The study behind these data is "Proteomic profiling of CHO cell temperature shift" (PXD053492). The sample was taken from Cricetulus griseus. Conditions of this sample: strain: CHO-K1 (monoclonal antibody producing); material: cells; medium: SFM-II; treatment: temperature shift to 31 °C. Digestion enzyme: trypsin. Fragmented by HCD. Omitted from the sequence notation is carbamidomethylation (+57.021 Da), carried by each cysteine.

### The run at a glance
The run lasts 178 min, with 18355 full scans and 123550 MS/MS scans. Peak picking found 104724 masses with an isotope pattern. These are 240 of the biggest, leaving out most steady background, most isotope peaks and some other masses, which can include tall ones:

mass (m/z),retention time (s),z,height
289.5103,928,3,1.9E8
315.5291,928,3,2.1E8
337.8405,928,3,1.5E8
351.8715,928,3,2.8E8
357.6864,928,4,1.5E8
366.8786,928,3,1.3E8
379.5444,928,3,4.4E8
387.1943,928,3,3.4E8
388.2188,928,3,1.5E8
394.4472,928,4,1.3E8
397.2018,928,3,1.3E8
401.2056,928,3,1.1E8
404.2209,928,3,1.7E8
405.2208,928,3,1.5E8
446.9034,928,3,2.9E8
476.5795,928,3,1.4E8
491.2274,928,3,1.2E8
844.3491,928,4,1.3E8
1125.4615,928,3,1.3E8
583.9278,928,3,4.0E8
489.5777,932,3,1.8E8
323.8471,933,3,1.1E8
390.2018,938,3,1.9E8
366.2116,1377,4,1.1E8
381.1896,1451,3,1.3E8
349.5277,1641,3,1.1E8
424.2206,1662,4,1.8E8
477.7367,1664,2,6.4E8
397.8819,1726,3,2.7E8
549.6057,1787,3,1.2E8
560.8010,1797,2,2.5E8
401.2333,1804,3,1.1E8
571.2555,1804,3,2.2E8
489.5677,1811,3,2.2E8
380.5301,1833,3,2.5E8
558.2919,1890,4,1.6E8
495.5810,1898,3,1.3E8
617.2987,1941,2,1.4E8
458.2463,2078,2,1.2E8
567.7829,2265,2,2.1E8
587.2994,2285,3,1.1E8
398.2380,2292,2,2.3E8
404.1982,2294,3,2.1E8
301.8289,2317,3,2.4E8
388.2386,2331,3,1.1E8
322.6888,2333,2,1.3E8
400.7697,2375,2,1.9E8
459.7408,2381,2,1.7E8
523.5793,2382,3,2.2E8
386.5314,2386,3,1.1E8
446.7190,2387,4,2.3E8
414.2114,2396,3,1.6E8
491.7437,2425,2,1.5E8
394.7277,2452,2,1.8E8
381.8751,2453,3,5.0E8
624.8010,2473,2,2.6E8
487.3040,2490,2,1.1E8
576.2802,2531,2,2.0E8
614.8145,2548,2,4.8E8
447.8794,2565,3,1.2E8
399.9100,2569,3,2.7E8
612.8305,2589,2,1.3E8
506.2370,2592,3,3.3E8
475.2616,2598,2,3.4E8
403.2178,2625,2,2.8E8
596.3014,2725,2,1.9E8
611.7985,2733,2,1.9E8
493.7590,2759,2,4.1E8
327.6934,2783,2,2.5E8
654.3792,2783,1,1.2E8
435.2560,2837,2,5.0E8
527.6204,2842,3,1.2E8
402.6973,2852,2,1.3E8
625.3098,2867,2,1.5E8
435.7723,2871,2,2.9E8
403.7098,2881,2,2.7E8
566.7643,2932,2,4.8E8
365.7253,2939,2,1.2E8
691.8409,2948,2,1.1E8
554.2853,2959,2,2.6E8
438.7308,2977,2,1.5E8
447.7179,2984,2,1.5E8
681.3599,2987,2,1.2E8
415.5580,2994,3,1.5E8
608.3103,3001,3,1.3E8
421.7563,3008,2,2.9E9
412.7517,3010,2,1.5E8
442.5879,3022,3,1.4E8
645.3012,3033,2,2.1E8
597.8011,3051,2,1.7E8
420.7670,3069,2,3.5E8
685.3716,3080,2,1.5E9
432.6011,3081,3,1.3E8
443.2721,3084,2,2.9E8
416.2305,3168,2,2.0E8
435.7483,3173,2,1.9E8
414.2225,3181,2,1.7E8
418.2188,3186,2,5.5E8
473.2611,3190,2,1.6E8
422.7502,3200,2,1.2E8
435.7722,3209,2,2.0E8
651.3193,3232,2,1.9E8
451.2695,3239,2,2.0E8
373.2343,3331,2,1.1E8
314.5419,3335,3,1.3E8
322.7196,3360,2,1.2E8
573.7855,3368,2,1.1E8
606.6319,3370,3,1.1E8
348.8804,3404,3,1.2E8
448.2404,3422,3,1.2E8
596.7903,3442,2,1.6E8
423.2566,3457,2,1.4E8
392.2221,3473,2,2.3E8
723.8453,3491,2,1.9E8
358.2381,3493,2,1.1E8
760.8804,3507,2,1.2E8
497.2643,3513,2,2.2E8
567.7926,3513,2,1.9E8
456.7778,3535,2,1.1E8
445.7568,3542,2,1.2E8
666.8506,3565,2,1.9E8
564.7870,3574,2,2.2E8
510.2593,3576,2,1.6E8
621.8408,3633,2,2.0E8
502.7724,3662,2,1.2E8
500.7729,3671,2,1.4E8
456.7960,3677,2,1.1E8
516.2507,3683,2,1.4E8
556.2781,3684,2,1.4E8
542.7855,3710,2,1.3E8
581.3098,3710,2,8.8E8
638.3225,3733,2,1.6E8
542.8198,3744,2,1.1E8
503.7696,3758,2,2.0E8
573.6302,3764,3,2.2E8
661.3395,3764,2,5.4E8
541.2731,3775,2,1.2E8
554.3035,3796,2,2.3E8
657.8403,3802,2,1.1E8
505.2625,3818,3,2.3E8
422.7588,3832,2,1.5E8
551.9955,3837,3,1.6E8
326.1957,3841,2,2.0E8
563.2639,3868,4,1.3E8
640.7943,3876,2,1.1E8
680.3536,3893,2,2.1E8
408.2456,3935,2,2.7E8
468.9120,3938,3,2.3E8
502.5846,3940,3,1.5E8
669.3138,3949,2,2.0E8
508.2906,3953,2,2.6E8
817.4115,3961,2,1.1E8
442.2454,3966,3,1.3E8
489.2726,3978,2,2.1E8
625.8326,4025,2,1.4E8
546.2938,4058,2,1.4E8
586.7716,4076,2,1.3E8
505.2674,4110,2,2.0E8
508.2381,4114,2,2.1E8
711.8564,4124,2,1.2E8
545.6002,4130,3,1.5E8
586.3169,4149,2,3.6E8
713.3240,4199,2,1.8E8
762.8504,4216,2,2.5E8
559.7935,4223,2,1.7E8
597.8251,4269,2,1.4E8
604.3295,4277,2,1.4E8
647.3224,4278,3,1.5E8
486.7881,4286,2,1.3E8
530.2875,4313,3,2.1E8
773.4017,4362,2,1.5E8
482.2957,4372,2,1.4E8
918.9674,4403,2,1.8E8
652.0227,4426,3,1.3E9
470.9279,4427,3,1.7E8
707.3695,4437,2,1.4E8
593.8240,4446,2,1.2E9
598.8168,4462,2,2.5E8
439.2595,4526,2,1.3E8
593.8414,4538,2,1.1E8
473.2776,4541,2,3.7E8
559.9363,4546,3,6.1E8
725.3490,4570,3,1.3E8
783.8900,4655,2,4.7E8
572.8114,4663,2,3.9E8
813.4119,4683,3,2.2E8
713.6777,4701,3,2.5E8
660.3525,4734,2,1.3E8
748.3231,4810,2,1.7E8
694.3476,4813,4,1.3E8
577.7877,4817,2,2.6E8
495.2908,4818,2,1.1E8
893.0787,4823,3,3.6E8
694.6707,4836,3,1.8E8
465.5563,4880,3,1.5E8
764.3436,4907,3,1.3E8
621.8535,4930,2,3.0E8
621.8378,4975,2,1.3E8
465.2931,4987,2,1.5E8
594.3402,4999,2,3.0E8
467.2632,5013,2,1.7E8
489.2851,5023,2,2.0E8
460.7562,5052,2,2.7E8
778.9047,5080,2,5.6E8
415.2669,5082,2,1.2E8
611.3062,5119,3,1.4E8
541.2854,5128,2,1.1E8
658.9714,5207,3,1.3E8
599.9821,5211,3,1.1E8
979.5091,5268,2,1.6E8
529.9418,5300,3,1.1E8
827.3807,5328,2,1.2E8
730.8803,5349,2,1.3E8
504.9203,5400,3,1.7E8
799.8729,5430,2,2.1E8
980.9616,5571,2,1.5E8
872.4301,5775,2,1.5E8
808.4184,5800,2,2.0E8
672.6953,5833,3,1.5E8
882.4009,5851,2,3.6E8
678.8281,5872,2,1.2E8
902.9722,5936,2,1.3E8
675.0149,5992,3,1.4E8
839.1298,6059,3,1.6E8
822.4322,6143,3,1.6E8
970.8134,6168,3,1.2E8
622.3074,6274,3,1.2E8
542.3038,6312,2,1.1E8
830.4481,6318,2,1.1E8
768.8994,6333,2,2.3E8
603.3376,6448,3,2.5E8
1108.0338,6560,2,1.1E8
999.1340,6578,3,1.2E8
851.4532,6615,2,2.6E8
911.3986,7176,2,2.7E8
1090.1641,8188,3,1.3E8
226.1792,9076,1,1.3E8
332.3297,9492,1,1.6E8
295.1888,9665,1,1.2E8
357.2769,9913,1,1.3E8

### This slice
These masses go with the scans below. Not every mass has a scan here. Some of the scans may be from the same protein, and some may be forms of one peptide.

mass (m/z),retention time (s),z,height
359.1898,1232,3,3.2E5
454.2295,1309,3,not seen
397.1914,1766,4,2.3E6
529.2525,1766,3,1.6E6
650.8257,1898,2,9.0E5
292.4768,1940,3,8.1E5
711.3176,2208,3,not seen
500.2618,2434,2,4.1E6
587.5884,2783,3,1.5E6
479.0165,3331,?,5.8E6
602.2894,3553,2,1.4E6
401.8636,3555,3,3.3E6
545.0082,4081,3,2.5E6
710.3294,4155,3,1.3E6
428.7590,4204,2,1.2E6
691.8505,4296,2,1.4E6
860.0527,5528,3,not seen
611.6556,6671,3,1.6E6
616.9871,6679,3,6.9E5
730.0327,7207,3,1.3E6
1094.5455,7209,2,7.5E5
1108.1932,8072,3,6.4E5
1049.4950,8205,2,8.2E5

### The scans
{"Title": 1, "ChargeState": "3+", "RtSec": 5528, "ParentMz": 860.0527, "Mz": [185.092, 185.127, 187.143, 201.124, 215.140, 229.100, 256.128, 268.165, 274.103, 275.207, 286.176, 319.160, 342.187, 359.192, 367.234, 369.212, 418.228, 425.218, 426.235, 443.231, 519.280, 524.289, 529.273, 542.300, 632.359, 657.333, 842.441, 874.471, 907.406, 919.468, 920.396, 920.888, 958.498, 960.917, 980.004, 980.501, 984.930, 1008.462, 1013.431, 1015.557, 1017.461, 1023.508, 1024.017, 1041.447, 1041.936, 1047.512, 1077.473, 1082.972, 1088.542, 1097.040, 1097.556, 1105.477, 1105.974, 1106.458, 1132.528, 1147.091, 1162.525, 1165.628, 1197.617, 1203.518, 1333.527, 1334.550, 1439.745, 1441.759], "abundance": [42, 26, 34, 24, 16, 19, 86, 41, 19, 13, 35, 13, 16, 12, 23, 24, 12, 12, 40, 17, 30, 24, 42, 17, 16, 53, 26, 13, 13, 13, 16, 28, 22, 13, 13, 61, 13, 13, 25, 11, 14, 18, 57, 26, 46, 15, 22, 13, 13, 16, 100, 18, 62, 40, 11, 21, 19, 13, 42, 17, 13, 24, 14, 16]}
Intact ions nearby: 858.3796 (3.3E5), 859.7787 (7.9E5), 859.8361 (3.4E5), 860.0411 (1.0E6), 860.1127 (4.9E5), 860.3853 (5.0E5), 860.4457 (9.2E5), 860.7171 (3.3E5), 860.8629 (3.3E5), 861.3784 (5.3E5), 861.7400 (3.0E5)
Ions assigned:
- b3, 256.128
- y5, 529.273
- b2, 185.092
- b5, 426.235
- y21++, 1041.447
- b4, 369.212
- y23++, 1105.477
- y17++, 920.396
- y9, 1047.512
- y8, 919.468
Rank 1: [Acetyl]-AAALGAGGGAGAGDDDFDQFDKPGAER [0.90]
From: RNA-binding protein 33 (A0A8C2MVV9)

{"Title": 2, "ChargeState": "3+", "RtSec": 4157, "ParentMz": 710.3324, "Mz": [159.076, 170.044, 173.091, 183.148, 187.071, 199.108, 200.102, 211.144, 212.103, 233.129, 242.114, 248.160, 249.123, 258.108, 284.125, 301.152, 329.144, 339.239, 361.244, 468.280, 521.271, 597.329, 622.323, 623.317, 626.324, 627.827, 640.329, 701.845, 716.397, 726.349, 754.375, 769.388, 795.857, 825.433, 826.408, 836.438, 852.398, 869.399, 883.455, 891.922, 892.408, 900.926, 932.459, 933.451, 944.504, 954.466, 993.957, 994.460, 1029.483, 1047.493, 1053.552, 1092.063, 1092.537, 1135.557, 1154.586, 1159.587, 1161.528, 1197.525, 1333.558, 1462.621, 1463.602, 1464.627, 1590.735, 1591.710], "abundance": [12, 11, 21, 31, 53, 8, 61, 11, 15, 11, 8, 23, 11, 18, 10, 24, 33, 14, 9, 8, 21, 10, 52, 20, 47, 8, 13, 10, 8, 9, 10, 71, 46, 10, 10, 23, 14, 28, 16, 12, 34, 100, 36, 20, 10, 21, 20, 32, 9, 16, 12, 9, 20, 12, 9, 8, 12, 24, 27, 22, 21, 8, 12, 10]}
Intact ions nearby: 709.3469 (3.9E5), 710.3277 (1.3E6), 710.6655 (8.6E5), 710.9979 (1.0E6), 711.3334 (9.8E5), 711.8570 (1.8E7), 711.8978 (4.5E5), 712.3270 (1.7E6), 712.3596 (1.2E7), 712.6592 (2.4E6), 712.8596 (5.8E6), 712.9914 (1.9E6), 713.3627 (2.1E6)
Ions assigned:
- y15++, 900.926
- y6, 769.388
- b3, 200.102
- GE internal, 187.071
- y5, 622.323
- y13++, 795.857
- y7, 932.459
- y15-NH3++, 892.408
- b4, 329.144
- y17++ M+1, 994.460
- PI-CO internal, 183.148
- y11, 1333.558
- a4, 301.152
- b12, 1197.525
- y2, 248.160
- y12, 1462.621
- y4, 521.271
- y17++, 993.957
- AGE internal, 258.108
- y8, 1047.493
- PIK internal, 339.239
- y14++, 852.398
- PIKEGD internal, 640.329
- GE-CO internal, 159.076
- y15-H2O++, 891.922
- y9, 1161.528
- FT internal, 249.123
- PI internal, 211.144
- GEP internal, 284.125
- b15-NH3, 1591.710
- y3, 361.244
- y18++, 1029.483
- EPIK internal, 468.280
Rank 1: AAGEPIKEGDNDYFTCITK [0.99]
From: DnaJ homolog subfamily C member 2 (Dnajc2, A0A8C2LE85)

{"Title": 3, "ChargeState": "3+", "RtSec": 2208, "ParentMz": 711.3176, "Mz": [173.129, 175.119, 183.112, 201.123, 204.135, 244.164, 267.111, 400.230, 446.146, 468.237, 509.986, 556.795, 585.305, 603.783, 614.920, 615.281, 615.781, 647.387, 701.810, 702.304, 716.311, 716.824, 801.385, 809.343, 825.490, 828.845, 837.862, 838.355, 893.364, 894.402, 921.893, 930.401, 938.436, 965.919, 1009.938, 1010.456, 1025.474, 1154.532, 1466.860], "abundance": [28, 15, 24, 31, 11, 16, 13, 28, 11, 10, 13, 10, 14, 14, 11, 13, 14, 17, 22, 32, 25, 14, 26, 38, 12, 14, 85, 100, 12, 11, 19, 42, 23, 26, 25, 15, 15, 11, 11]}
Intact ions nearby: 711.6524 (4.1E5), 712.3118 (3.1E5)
Ions assigned:
- y16++, 837.862
- y18++, 930.401
- y15++, 809.343
- b2, 201.123
- y3, 400.230
- a2, 173.129
- y19++, 965.919
- y7, 801.385
- y13++, 716.311
- b2-H2O, 183.112
- y8, 938.436
- y18-NH3++, 921.893
- a3, 244.164
- y1, 175.119
- y9, 1025.474
- y5, 585.305
- y11++ M+1, 615.781
- y16-H2O++, 828.845
- y11++, 615.281
- y17-NH3++, 893.364
- y10-H2O, 1154.532
Rank 1: LSAGQGGESDGFSHSEGQPQR with an M+1 precursor [0.99]
From: RNA-binding protein 33 (A0A8C2MVV9)

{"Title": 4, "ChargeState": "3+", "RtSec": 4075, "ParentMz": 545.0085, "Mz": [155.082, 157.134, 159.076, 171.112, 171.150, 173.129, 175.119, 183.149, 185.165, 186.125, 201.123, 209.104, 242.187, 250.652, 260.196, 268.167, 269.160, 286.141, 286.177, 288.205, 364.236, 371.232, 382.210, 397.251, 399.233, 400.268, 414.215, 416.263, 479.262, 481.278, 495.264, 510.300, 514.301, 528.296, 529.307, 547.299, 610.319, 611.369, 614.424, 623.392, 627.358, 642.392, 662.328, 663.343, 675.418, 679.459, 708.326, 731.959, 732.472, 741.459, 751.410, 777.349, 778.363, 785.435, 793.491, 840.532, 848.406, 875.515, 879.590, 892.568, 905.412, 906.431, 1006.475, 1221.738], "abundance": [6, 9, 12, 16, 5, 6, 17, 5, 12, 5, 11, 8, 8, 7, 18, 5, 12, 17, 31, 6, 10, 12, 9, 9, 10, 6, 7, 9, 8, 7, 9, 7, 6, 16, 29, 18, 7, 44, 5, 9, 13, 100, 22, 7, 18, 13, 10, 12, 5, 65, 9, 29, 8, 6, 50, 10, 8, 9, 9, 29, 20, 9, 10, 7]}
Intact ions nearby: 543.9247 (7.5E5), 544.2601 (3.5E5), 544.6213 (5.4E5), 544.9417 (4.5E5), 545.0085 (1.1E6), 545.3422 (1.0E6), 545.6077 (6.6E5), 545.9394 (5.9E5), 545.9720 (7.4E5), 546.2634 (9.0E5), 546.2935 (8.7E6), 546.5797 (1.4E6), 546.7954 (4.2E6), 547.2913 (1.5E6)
Ions assigned:
- y5, 642.392
- y6, 741.459
- b8, 793.491
- y11++, 611.369
- b9, 892.568
- y4, 529.307
- y12++, 675.418
- b2, 171.112
- b7, 679.459
- y13++, 731.959
- y6++, 371.232
- y7, 840.532
- LER internal, 399.233
- b8++, 397.251
- PGLN internal, 382.210
- LK internal, 242.187
- PGLNV internal, 481.278
- y11, 1221.738
- y3, 400.268
- PG internal, 155.082
- PGL internal, 268.167
Rank 1: GLLKPGLNVVLERPK [0.99]
From: EBNA1 binding protein 2 (Ebna1bp2, G3HFH8)
Further peaks fit a co-eluting peptide: KNWVVTGADDMQIR (3+), giving y1 175.119, y2 288.205, y3 416.263, b4 528.296, y4 547.299, b5 627.358, y5 662.328, b7 785.435, y8 905.412

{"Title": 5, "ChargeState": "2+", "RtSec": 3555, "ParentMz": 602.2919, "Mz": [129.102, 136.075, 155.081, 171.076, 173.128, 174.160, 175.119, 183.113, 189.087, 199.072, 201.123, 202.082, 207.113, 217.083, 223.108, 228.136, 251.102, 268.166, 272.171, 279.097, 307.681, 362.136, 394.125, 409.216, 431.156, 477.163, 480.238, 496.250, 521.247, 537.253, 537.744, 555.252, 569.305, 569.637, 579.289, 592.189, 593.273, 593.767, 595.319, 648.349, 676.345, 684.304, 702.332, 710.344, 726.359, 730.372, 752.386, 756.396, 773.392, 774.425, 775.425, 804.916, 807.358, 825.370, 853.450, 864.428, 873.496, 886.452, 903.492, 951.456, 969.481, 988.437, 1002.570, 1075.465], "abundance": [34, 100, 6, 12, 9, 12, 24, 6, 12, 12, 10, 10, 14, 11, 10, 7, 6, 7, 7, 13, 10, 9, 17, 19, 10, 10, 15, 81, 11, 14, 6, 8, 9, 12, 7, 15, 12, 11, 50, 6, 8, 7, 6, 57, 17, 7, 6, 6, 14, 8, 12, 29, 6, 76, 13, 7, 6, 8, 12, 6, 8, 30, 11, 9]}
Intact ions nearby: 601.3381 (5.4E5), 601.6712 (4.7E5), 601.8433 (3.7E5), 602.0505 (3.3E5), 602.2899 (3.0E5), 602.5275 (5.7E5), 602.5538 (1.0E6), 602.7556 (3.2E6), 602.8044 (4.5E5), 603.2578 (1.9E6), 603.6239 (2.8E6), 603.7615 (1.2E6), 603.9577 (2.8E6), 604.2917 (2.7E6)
Ions assigned:
- y1, 175.119
- y5, 726.359
- a2, 207.113
- y7, 969.481
- y4, 579.289
- y7-H2O, 951.456
Rank 1: SFDKFQFER [0.90]
From: Glutamine--tRNA ligase (H671_4g13282, A0A061I7C5)
Further peaks fit a co-eluting peptide: ESYDDVSSFR (2+), giving b2 217.083, y3 409.216, y4 496.250, y5 595.319, y6 710.344, y7 825.370, y8 988.437, y9 1075.465

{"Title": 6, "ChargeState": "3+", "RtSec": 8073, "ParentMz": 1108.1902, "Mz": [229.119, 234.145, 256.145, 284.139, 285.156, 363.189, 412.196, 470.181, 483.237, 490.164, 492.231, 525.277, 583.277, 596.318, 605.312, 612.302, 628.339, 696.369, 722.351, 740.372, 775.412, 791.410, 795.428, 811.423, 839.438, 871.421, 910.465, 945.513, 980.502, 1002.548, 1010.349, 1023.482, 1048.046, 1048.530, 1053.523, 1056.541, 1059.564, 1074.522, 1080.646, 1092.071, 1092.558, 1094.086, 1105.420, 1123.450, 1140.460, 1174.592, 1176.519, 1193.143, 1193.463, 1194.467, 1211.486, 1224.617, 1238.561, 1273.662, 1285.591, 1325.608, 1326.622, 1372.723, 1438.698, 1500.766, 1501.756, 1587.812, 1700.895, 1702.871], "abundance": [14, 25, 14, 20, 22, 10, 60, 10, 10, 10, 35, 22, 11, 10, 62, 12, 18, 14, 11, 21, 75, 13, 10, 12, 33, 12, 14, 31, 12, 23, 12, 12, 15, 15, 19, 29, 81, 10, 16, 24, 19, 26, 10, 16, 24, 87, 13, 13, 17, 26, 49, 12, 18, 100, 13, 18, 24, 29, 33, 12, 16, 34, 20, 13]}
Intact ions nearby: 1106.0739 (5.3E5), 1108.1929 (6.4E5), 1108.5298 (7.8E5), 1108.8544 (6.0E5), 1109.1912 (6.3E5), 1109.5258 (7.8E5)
Ions assigned:
- y13, 1273.662
- y12, 1174.592
- y11, 1059.564
- y7, 775.412
- y5, 605.312
- PWQ internal, 412.196
- b11, 1211.486
- y4, 492.231
- y16, 1587.812
- y9, 945.513
- y14, 1372.723
- y20++, 1056.541
- b11-NH3, 1194.467
- y2, 234.145
- y21++, 1092.071
- b10, 1140.460
- y10, 1002.548
- PWQL internal, 525.277
- GGGI internal, 285.156
- PWQLSQ internal, 740.372
- y17, 1700.895
- PW internal, 284.139
- y13-H2O++, 628.339
- b11-H2O, 1193.463
- y20-NH3++, 1048.046
- PW-CO internal, 256.145
- b9-NH3, 1010.349
- y15, 1500.766
- y3, 363.189
- b4, 490.164
- APWQ internal, 483.237
Rank 1: MNEDTGTDYLAPWQLSQVVDGGGIGIIEESK [0.99]
From: Prostaglandin reductase 2 (Ptgr2, A0A9J7G261)

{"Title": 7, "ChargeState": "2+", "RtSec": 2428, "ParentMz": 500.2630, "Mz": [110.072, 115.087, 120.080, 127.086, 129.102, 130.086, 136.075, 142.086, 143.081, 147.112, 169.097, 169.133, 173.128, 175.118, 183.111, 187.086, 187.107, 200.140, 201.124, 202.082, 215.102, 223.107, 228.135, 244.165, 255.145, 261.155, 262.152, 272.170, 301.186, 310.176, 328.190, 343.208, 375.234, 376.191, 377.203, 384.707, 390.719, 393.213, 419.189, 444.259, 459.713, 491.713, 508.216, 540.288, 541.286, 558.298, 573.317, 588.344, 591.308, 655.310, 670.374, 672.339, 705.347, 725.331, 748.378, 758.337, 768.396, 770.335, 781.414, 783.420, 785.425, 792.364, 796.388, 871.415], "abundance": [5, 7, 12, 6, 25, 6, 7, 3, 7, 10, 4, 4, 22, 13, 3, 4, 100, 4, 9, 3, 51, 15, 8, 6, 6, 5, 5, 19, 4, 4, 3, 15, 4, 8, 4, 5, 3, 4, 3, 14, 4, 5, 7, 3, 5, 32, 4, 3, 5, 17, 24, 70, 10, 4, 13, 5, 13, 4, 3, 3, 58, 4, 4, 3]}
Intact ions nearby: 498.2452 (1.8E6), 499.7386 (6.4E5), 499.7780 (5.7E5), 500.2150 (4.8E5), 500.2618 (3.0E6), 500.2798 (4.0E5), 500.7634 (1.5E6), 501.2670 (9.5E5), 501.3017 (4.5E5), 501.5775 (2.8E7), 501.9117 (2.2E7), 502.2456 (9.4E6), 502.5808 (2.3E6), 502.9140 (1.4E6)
Ions assigned:
- a2, 187.107
- y6, 672.339
- y7, 785.425
- b2, 215.102
- y5, 558.298
- y2, 272.170
- y6-NH3, 655.310
- y3, 343.208
- y4, 444.259
- y7-NH3, 768.396
- y1, 175.118
- LN internal, 228.135
- y2-NH3, 255.145
- y7-NH3++, 384.707
- LN-CO internal, 200.140
- AP internal, 169.097
- y7++, 393.213
- b3-H2O, 310.176
- y5-H2O, 540.288
Rank 1: DVLNNTAPR [0.99]
From: Glutamine--tRNA ligase (H671_4g13282, A0A061I7C5)

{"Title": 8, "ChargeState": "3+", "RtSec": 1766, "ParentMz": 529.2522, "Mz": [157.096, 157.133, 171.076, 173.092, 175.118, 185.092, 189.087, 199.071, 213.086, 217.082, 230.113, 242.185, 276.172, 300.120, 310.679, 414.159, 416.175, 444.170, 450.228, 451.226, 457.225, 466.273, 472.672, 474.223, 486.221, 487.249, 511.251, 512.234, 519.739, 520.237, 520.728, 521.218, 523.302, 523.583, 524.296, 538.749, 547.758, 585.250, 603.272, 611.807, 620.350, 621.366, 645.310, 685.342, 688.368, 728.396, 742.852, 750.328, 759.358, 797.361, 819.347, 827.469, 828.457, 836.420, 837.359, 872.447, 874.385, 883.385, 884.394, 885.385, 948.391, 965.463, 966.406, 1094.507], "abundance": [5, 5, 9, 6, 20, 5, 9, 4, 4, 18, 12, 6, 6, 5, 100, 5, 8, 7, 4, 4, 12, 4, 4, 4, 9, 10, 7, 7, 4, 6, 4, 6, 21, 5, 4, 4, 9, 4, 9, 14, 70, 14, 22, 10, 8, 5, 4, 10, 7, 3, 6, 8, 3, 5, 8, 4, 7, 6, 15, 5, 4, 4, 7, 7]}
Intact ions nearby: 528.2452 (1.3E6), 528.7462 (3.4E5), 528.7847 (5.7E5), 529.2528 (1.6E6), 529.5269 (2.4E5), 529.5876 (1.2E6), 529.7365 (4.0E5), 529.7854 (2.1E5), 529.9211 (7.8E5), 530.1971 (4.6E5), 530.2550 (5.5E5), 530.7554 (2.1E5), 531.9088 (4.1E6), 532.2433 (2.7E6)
Ions assigned:
- y5++, 310.679
- y5, 620.350
- y4, 523.302
- y1, 175.118
- b2, 217.082
- y10++, 611.807
- y11+++, 457.225
- y11++, 685.342
- b6, 750.328
- a2, 189.087
- y9++, 547.758
- b5-H2O, 603.272
- b7, 837.359
- y9, 1094.507
- b8, 966.406
- DFKE internal, 520.237
- FK internal, 276.172
- b7-H2O, 819.347
- precursor-NH3+++, 523.583
- y7, 836.420
- y3, 466.273
- y8, 965.463
- y9-H2O++, 538.749
- y12++, 742.852
- b2-H2O, 199.071
- b8-H2O, 948.391
Rank 1: TDFKEESEPGYKR [0.99]
From: Glutamine--tRNA ligase (H671_4g13282, A0A061I7C5)

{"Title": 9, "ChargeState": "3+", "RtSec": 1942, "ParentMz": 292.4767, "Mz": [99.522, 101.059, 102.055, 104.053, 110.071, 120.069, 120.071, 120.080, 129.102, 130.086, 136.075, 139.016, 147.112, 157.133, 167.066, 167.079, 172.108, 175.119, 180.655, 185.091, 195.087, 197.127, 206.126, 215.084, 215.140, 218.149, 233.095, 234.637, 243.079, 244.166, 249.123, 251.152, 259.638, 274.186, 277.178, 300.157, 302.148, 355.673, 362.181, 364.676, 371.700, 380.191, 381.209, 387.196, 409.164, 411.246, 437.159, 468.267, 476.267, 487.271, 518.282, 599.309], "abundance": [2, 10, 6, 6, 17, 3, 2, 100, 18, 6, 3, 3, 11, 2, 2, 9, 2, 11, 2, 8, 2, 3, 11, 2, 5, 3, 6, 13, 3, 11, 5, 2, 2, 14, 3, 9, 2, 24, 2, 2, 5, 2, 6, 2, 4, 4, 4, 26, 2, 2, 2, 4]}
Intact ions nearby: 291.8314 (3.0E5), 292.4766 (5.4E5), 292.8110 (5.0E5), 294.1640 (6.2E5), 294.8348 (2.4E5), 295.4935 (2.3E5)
Ions assigned:
- immonium F, 120.080
- y4, 468.267
- y6-H2O++, 355.673
- immonium H, 110.071
- y2, 274.186
- y4++, 234.637
- y3++, 206.126
- y1, 175.119
- y5++, 300.157
- immonium E, 102.055
- immonium M, 104.053
- a2, 249.123
- y5, 599.309
- y3, 411.246
- GH internal, 195.087
- y6++, 364.676
Rank 1: FEMGHVR [0.99]
From: Procollagen-lysine,2-oxoglutarate 5-dioxygenase 1 (H671_2g5902, A0A061II70)

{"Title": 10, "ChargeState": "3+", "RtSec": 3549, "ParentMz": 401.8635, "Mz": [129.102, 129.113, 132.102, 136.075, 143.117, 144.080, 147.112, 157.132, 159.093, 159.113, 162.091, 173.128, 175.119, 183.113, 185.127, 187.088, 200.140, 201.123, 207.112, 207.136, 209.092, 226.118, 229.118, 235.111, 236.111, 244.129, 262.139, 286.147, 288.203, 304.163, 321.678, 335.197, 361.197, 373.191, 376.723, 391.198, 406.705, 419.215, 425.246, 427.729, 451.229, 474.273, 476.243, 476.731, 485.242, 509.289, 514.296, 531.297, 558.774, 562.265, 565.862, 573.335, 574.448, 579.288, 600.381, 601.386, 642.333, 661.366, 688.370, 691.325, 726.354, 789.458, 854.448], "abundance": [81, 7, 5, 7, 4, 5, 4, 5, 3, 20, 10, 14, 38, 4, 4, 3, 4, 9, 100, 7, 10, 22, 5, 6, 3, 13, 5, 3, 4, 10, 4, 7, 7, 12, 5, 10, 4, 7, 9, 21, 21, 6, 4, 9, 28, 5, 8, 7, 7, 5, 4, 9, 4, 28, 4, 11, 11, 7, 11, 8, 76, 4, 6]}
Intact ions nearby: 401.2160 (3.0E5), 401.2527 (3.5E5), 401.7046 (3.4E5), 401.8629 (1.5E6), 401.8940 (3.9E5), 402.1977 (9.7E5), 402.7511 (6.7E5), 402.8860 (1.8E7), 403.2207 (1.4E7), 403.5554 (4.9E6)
The same neutral mass as scan 5, at another charge and at about the same time. Shared peaks include that scan's y1, y4 and y5.
Ions assigned:
- a2, 207.112
- y5, 726.354
- y1, 175.119
- y7++, 485.242
- y4, 579.288
- y3++, 226.118
- y3, 451.229
- y6++, 427.729
- DK internal, 244.129
- y2, 304.163
- FDK internal, 391.198
- y7-NH3++, 476.731
- y6-NH3++, 419.215
- y8++, 558.774
- immonium R, 129.113
- b2, 235.111
- y6, 854.448
- y4-NH3, 562.265
- y7-H2O++, 476.243
- y2-H2O, 286.147
Rank 1: SFDKFQFER [0.99]
From: Glutamine--tRNA ligase (H671_4g13282, A0A061I7C5)

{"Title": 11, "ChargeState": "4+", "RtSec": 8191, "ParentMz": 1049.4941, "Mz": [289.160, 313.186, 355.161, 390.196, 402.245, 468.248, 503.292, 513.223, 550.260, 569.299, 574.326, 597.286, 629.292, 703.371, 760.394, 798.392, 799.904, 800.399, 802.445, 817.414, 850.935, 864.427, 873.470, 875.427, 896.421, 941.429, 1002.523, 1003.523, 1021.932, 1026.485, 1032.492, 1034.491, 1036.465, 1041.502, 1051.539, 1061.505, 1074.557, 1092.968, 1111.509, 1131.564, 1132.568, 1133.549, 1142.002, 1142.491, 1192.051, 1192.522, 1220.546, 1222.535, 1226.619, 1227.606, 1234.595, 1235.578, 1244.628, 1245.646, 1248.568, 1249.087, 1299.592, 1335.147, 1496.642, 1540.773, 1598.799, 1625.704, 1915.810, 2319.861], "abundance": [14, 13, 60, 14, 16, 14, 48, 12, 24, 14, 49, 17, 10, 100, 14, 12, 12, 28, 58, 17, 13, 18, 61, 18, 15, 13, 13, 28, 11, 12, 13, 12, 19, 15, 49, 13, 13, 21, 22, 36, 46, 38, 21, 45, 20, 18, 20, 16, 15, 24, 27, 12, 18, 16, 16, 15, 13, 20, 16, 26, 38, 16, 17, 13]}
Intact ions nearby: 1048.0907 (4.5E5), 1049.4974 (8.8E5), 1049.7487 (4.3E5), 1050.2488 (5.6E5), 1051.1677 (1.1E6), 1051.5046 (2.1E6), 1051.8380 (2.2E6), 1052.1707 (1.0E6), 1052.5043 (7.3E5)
Ions assigned:
- y6, 703.371
- y8, 873.470
- PEQ internal, 355.161
- y7, 802.445
- y5, 574.326
- y4, 503.292
- y10 M+1, 1132.568
- b20++, 1142.491
- y14, 1598.799
- y10, 1131.564
- b5, 550.260
- y11-NH3, 1227.606
- b19++, 1092.968
- b11, 1220.546
- b8, 875.427
- y11, 1244.628
- PEQIE internal, 597.286
- b22++, 1248.568
- b13, 1496.642
- b14, 1625.704
- y3, 402.245
- y11-H2O, 1226.619
- y2, 289.160
- b7, 760.394
- PEQI internal, 468.248
- y9, 1002.523
- VNV internal, 313.186
- y14++, 799.904
- b6-H2O, 629.292
Rank 1: SHPLDPIDTEDFEQ[Deamidated]ECGVNVVLTPEQIEEAVEATINR [0.70]; alternatively SHPLDPIDTEDFEQECGVN[Deamidated]VVLTPEQIEEAVEATINR [0.20]; alternatively SHPLDPIDTEDFEQECGVNVVLTPEQIEEAVEATINR with an M+1 precursor [0.05]
From: Glutamine--tRNA ligase (H671_4g13282, A0A061I7C5)

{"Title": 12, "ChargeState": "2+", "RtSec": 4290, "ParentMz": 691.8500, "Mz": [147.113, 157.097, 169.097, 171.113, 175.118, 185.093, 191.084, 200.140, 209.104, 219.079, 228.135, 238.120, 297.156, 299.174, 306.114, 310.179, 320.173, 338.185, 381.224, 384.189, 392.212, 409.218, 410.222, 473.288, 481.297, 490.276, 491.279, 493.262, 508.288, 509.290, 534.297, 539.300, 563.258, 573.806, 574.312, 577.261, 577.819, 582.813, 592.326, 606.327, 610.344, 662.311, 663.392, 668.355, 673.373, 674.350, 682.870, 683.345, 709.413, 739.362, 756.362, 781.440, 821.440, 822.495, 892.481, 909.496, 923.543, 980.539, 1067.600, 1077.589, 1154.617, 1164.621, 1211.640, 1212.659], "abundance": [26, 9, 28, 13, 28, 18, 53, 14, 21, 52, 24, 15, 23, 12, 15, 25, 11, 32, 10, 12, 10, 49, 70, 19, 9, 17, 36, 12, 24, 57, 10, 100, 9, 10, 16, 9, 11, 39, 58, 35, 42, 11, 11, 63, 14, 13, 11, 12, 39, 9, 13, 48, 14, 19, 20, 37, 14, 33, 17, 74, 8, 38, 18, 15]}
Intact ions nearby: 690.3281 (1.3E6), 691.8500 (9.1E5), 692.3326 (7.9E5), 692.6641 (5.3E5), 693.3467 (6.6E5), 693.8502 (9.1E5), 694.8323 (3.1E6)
Ions assigned:
- y10++, 539.300
- y10, 1077.589
- y6, 668.355
- a2, 191.084
- b2, 219.079
- y7, 781.440
- y11++, 582.813
- y11, 1164.621
- y8, 909.496
- y9, 980.539
- PA internal, 169.097
- y1, 147.113
- y2, 310.179
- PAQ internal, 297.156
- y8-NH3, 892.481
- SP internal, 185.093
- b3, 306.114
- LG internal, 171.113
- SPAQ internal, 384.189
- precursor-NH3++, 683.345
- y11-H2O++, 573.806
- SP-CO internal, 157.097
Rank 1: SMSPAQLGSTIYK [0.99]
From: Succinate--CoA ligase [ADP/GDP-forming] subunit alpha, mitochondrial (Suclg1, A0A8C2LLF2)

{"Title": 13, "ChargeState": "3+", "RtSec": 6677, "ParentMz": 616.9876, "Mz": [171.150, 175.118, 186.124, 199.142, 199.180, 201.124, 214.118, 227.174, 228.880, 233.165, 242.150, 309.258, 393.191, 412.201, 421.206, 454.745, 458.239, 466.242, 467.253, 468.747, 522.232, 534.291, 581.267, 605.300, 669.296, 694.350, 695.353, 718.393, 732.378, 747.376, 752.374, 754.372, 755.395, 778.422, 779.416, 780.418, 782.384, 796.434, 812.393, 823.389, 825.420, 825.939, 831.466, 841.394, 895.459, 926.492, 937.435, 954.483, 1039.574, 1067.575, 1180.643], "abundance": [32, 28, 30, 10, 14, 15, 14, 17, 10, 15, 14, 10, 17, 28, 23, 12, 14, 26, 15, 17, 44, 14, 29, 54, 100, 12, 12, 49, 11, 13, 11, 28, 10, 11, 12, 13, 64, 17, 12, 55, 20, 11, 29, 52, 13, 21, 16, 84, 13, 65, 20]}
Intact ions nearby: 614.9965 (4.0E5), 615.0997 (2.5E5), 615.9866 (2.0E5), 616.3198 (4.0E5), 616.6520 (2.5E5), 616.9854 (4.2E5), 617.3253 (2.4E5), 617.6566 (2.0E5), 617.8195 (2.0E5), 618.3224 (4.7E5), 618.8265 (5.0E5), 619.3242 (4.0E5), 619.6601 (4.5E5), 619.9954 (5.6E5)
Ions assigned:
- y5, 669.296
- b8, 954.483
- b9, 1067.575
- y6, 782.384
- b7-H2O, 823.389
- y5-CH4SO, 605.300
- b7, 841.394
- y4, 522.232
- y7-CH4SO, 831.466
- y1, 175.118
- b7-H2O++, 412.201
- b6, 754.372
- b7++, 421.206
- a8, 926.492
- b10, 1180.643
- y3, 393.191
- LL internal, 227.174
- b8-H2O++, 468.747
- SL internal, 201.124
- b9++, 534.291
- LL-CO internal, 199.180
- y7, 895.459
- a9, 1039.574
- b13-H2O++, 755.395
Rank 1: ERPIEESLLLFEAM[Oxidation]R [0.99]
From: Glutamine--tRNA ligase (H671_4g13282, A0A061I7C5)

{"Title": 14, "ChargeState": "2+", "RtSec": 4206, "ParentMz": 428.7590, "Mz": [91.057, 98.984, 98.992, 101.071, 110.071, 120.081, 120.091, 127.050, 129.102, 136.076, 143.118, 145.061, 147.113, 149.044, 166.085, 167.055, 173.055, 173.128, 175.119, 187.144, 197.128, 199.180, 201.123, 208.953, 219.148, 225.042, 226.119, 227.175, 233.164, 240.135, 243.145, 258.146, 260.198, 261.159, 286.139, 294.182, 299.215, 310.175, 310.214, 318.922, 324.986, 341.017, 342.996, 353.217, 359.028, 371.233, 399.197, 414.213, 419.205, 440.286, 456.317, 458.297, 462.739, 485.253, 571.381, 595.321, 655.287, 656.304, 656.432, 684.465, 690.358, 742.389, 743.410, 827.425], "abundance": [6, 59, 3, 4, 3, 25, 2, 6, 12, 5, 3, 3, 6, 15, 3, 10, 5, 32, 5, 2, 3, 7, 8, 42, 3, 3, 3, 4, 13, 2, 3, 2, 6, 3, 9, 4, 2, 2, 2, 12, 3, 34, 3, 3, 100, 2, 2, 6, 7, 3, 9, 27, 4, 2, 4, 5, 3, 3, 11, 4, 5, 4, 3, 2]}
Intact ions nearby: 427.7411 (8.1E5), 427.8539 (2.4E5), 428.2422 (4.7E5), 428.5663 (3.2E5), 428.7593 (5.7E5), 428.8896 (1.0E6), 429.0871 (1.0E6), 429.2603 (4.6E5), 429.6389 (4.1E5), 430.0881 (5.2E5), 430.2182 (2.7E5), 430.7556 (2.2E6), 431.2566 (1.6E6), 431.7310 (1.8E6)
Ions assigned:
- y4, 458.297
- y1-H2O, 129.102
- b3, 286.139
- y1, 147.113
- y2, 260.198
- b2, 173.055
- y5, 571.381
- y6, 684.465
- y4-H2O, 440.286
- a2, 145.061
- a3, 258.146
Rank 1: GDLIPTIK [0.90]
From: DNA replication complex GINS protein PSF1 (Gins1, A0A8C2LWP0)

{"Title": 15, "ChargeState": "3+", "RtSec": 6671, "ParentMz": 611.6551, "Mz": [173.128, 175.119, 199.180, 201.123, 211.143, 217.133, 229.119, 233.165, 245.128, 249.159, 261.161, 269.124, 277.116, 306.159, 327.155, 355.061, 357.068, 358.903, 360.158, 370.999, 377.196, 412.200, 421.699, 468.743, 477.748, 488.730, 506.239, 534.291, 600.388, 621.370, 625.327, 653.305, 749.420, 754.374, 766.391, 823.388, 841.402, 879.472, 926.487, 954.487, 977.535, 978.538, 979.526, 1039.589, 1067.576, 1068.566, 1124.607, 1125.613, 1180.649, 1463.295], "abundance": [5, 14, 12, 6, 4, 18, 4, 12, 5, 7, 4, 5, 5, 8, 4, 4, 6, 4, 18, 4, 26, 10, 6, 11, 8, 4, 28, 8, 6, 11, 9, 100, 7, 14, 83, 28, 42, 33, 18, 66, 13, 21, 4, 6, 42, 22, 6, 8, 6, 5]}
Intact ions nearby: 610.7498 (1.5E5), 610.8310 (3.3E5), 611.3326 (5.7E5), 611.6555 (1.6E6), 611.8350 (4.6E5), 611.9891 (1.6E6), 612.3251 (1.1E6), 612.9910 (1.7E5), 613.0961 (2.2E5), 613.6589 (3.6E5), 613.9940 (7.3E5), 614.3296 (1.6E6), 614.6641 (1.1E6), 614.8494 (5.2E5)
Against scan 13, the neutral mass is about 16.00 Da lighter. Recurring here: that scan's b6, b7, b8, b9, b9++, b10 and y1. Shifted by that mass: that scan's y3 to 377.196, y4 to 506.239, y5 to 653.305, y6 to 766.391, y7 to 879.472.
Ions assigned:
- y5, 653.305
- y6, 766.391
- b8, 954.487
- b9, 1067.576
- b7, 841.402
- y7, 879.472
- y4, 506.239
- b7-H2O, 823.388
- y3, 377.196
- a8, 926.487
- b6, 754.374
- y1, 175.119
- LF-CO internal, 233.165
- b8-H2O++, 468.743
- b7-H2O++, 412.200
- b5, 625.327
- b9++, 534.291
- b8++, 477.748
- y2, 306.159
- SL internal, 201.123
- b10, 1180.649
- b2-NH3, 269.124
- SL-CO internal, 173.128
- FE internal, 277.116
- PI internal, 211.143
- y5++, 327.155
- LF internal, 261.161
Rank 1: ERPIEESLLLFEAMR [0.99]
From: Glutamine--tRNA ligase (H671_4g13282, A0A061I7C5)

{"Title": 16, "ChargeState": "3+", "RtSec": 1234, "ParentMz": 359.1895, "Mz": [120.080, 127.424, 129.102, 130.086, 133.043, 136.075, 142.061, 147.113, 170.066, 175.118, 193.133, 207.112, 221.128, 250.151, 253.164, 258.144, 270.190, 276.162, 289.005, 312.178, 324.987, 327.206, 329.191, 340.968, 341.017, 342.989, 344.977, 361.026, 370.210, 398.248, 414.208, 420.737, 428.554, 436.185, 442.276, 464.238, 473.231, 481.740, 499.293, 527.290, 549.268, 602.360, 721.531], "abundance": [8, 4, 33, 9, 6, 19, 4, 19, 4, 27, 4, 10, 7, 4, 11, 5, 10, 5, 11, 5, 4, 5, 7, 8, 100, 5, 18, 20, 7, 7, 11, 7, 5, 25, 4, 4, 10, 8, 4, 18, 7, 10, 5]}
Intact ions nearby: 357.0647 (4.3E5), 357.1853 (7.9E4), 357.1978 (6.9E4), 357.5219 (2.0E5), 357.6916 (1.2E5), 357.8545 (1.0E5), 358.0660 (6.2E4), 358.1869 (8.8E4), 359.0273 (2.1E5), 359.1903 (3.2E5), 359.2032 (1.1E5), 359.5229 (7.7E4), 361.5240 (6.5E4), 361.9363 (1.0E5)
Ions assigned:
- y1-H2O, 129.102
- y3, 436.185
- y1, 147.113
- b4, 527.290
- b2-NH3, 253.164
- RQE internal, 414.208
- b2, 270.190
- y7-NH3++, 473.231
- y1-NH3, 130.086
- y7++, 481.740
- b3, 398.248
- y4, 549.268
- immonium C(cam), 133.043
- y2-H2O, 258.144
- b5-NH3++, 312.178
- a4, 499.293
Rank 1: LRQELCEK [0.99]
From: Pyridoxal phosphate homeostasis protein (PROSC, A0A8C2MKE9)

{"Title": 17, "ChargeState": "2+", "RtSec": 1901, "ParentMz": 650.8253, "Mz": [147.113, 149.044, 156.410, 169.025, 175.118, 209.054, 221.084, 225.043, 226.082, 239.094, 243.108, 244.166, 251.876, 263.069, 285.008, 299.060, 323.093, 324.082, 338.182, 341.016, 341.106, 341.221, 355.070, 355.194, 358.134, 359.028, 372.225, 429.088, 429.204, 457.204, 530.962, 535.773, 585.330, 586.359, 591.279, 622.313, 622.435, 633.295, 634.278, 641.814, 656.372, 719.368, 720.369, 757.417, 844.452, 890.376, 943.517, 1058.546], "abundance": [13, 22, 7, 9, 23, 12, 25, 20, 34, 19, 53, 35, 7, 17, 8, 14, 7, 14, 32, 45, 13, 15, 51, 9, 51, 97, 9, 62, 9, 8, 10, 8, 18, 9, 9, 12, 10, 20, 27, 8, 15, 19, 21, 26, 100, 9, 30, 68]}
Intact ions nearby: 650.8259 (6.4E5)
Ions assigned:
- y8, 844.452
- y10, 1058.546
- b2, 243.108
- b3, 358.134
- y2, 244.166
- b2-NH3, 226.082
- y9, 943.517
- y7, 757.417
- y5, 585.330
- y6, 656.372
- y1, 147.113
- b3-NH3, 341.106
- y3, 372.225
- y3-NH3, 355.194
- b4, 457.204
Rank 1: NQDVSTANVQPK [0.99]
From: RNA-binding protein 33 (A0A8C2MVV9)

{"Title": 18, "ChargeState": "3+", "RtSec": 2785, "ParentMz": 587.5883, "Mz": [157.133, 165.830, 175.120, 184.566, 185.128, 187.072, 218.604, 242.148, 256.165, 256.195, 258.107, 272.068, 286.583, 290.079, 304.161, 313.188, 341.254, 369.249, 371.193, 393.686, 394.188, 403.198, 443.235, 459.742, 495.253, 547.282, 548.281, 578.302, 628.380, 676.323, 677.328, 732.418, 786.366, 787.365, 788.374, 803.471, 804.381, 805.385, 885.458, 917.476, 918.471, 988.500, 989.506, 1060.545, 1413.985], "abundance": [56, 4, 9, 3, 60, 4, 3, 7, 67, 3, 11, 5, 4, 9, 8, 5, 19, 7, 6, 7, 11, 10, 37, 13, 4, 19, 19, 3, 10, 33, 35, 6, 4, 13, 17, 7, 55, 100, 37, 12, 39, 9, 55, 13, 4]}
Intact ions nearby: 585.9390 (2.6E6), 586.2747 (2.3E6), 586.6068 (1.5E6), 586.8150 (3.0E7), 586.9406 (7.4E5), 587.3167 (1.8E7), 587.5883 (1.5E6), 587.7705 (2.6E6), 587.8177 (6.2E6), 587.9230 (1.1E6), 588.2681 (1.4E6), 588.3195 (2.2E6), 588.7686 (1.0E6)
Ions assigned: no ion series assigned
Rank 1: not identified
Part of the spectrum fits: LAAIQESGVER (2+), giving y1 175.120, b2 185.128, b3 256.165, y2 304.161, b4 369.249, y5 547.282, y6 676.323, y7 804.381, y9 988.500

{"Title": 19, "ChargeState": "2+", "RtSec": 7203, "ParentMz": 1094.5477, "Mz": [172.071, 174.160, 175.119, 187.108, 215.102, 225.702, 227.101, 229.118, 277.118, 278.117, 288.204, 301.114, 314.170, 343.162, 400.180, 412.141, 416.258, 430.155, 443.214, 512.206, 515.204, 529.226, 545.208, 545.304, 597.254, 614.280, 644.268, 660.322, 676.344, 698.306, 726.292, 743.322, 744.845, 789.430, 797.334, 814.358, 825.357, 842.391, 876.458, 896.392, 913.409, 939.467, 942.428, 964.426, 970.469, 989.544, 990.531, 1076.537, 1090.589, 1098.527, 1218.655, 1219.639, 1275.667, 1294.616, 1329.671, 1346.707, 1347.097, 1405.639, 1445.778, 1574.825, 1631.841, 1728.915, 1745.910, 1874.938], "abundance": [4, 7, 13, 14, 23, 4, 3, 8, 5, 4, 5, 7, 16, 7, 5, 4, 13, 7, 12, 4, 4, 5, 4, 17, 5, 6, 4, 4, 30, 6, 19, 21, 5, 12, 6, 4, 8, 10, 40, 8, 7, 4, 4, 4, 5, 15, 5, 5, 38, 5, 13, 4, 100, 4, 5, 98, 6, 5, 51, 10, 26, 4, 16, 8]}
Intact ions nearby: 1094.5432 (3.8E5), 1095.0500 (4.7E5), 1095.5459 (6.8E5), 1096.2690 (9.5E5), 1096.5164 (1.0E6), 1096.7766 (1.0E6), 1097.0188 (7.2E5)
Ions assigned:
- y11, 1275.667
- y12, 1346.707
- y13, 1445.778
- y7, 876.458
- y9, 1090.589
- y5, 676.344
- y15, 1631.841
- b2, 215.102
- b7, 743.322
- b7-NH3, 726.292
- y4, 545.304
- b3, 314.170
- y16, 1745.910
- y8, 989.544
- a2, 187.108
- y1, 175.119
- y3, 416.258
- y10, 1218.655
- y6, 789.430
- b4, 443.214
- y14, 1574.825
- b8, 842.391
- VE internal, 229.118
- y17, 1874.938
- b8-NH3, 825.357
- b9-NH3, 896.392
- ENG internal, 301.114
- VEN internal, 343.162
- ENGE internal, 430.155
- b6, 614.280
- VENG internal, 400.180
- b6-NH3, 597.254
- y2, 288.204
- y12-NH3, 1329.671
- b13-H2O, 1294.616
- NG internal, 172.071
Rank 1: DVVENGEVAGQTLSLMEQLR [0.99]
From: Glutamine--tRNA ligase (H671_4g13282, A0A061I7C5)

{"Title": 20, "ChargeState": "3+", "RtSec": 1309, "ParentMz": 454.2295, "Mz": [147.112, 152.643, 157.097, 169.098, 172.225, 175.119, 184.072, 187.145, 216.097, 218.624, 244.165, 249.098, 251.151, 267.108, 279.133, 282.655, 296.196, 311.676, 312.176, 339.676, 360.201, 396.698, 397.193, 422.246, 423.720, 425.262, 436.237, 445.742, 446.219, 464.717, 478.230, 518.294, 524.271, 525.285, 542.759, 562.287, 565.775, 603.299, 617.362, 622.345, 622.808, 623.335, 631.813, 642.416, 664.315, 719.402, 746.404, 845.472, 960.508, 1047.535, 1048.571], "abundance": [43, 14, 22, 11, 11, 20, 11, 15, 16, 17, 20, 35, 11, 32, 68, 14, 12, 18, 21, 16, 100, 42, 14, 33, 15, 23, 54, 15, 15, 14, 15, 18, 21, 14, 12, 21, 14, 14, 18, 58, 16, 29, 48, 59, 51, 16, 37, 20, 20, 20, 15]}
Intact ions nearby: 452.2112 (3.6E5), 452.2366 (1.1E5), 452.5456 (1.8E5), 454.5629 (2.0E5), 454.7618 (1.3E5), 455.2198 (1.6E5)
Ions assigned: no ion series assigned
Rank 1: none found
Part of the spectrum fits: VGGTSDVEVNEKK (3+), giving y1 147.112, b2 157.097, y4 518.294, y5 617.362, y6 746.404, y7 845.472, y9 1047.535

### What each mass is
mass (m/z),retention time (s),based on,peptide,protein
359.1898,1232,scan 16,LRQELCEK,PROSC
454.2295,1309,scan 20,no label,-
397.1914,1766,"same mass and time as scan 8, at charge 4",TDFKEESEPGYKR,Glutamine--tRNA ligase (A0A061I7C5)
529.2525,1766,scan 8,TDFKEESEPGYKR,Glutamine--tRNA ligase (A0A061I7C5)
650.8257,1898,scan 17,NQDVSTANVQPK,RNA-binding protein 33 (A0A8C2MVV9)
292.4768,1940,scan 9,FEMGHVR,"Procollagen-lysine,2-oxoglutarate 5-dioxygenase 1 (A0A061II70)"
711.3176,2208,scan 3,LSAGQGGESDGFSHSEGQPQR with an M+1 precursor,RNA-binding protein 33 (A0A8C2MVV9)
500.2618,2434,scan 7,DVLNNTAPR,Glutamine--tRNA ligase (A0A061I7C5)
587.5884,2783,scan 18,no label,-
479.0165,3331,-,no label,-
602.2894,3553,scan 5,SFDKFQFER,Glutamine--tRNA ligase (A0A061I7C5)
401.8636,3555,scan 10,SFDKFQFER,Glutamine--tRNA ligase (A0A061I7C5)
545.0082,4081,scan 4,GLLKPGLNVVLERPK,Ebna1bp2
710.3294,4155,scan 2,AAGEPIKEGDNDYFTCITK,Dnajc2
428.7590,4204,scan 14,GDLIPTIK,Gins1
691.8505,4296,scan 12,SMSPAQLGSTIYK,Suclg1
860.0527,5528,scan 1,[Acetyl]-AAALGAGGGAGAGDDDFDQFDKPGAER,RNA-binding protein 33 (A0A8C2MVV9)
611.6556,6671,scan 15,ERPIEESLLLFEAMR,Glutamine--tRNA ligase (A0A061I7C5)
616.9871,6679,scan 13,ERPIEESLLLFEAM[Oxidation]R,Glutamine--tRNA ligase (A0A061I7C5)
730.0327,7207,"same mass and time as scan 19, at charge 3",DVVENGEVAGQTLSLMEQLR,Glutamine--tRNA ligase (A0A061I7C5)
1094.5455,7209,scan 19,DVVENGEVAGQTLSLMEQLR,Glutamine--tRNA ligase (A0A061I7C5)
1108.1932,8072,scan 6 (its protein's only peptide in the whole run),MNEDTGTDYLAPWQLSQVVDGGGIGIIEESK,Ptgr2 (rests on one peptide)
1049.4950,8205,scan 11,SHPLDPIDTEDFEQ[Deamidated]ECGVNVVLTPEQIEEAVEATINR (modification uncertain),Glutamine--tRNA ligase (A0A061I7C5)

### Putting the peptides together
- Scans 1, 3 and 17: 3 peptides of RNA-binding protein 33 (A0A8C2MVV9). These scans cover residues 2-28, 942-953 and 1046-1066 of its 1227 residues.
- Scans 5, 7, 8, 10, 11, 13, 15 and 19: 6 peptides of Glutamine--tRNA ligase (H671_4g13282, A0A061I7C5). These scans cover residues 115-151, 225-244, 410-424, 592-600, 650-662 and 770-778 of its 808 residues.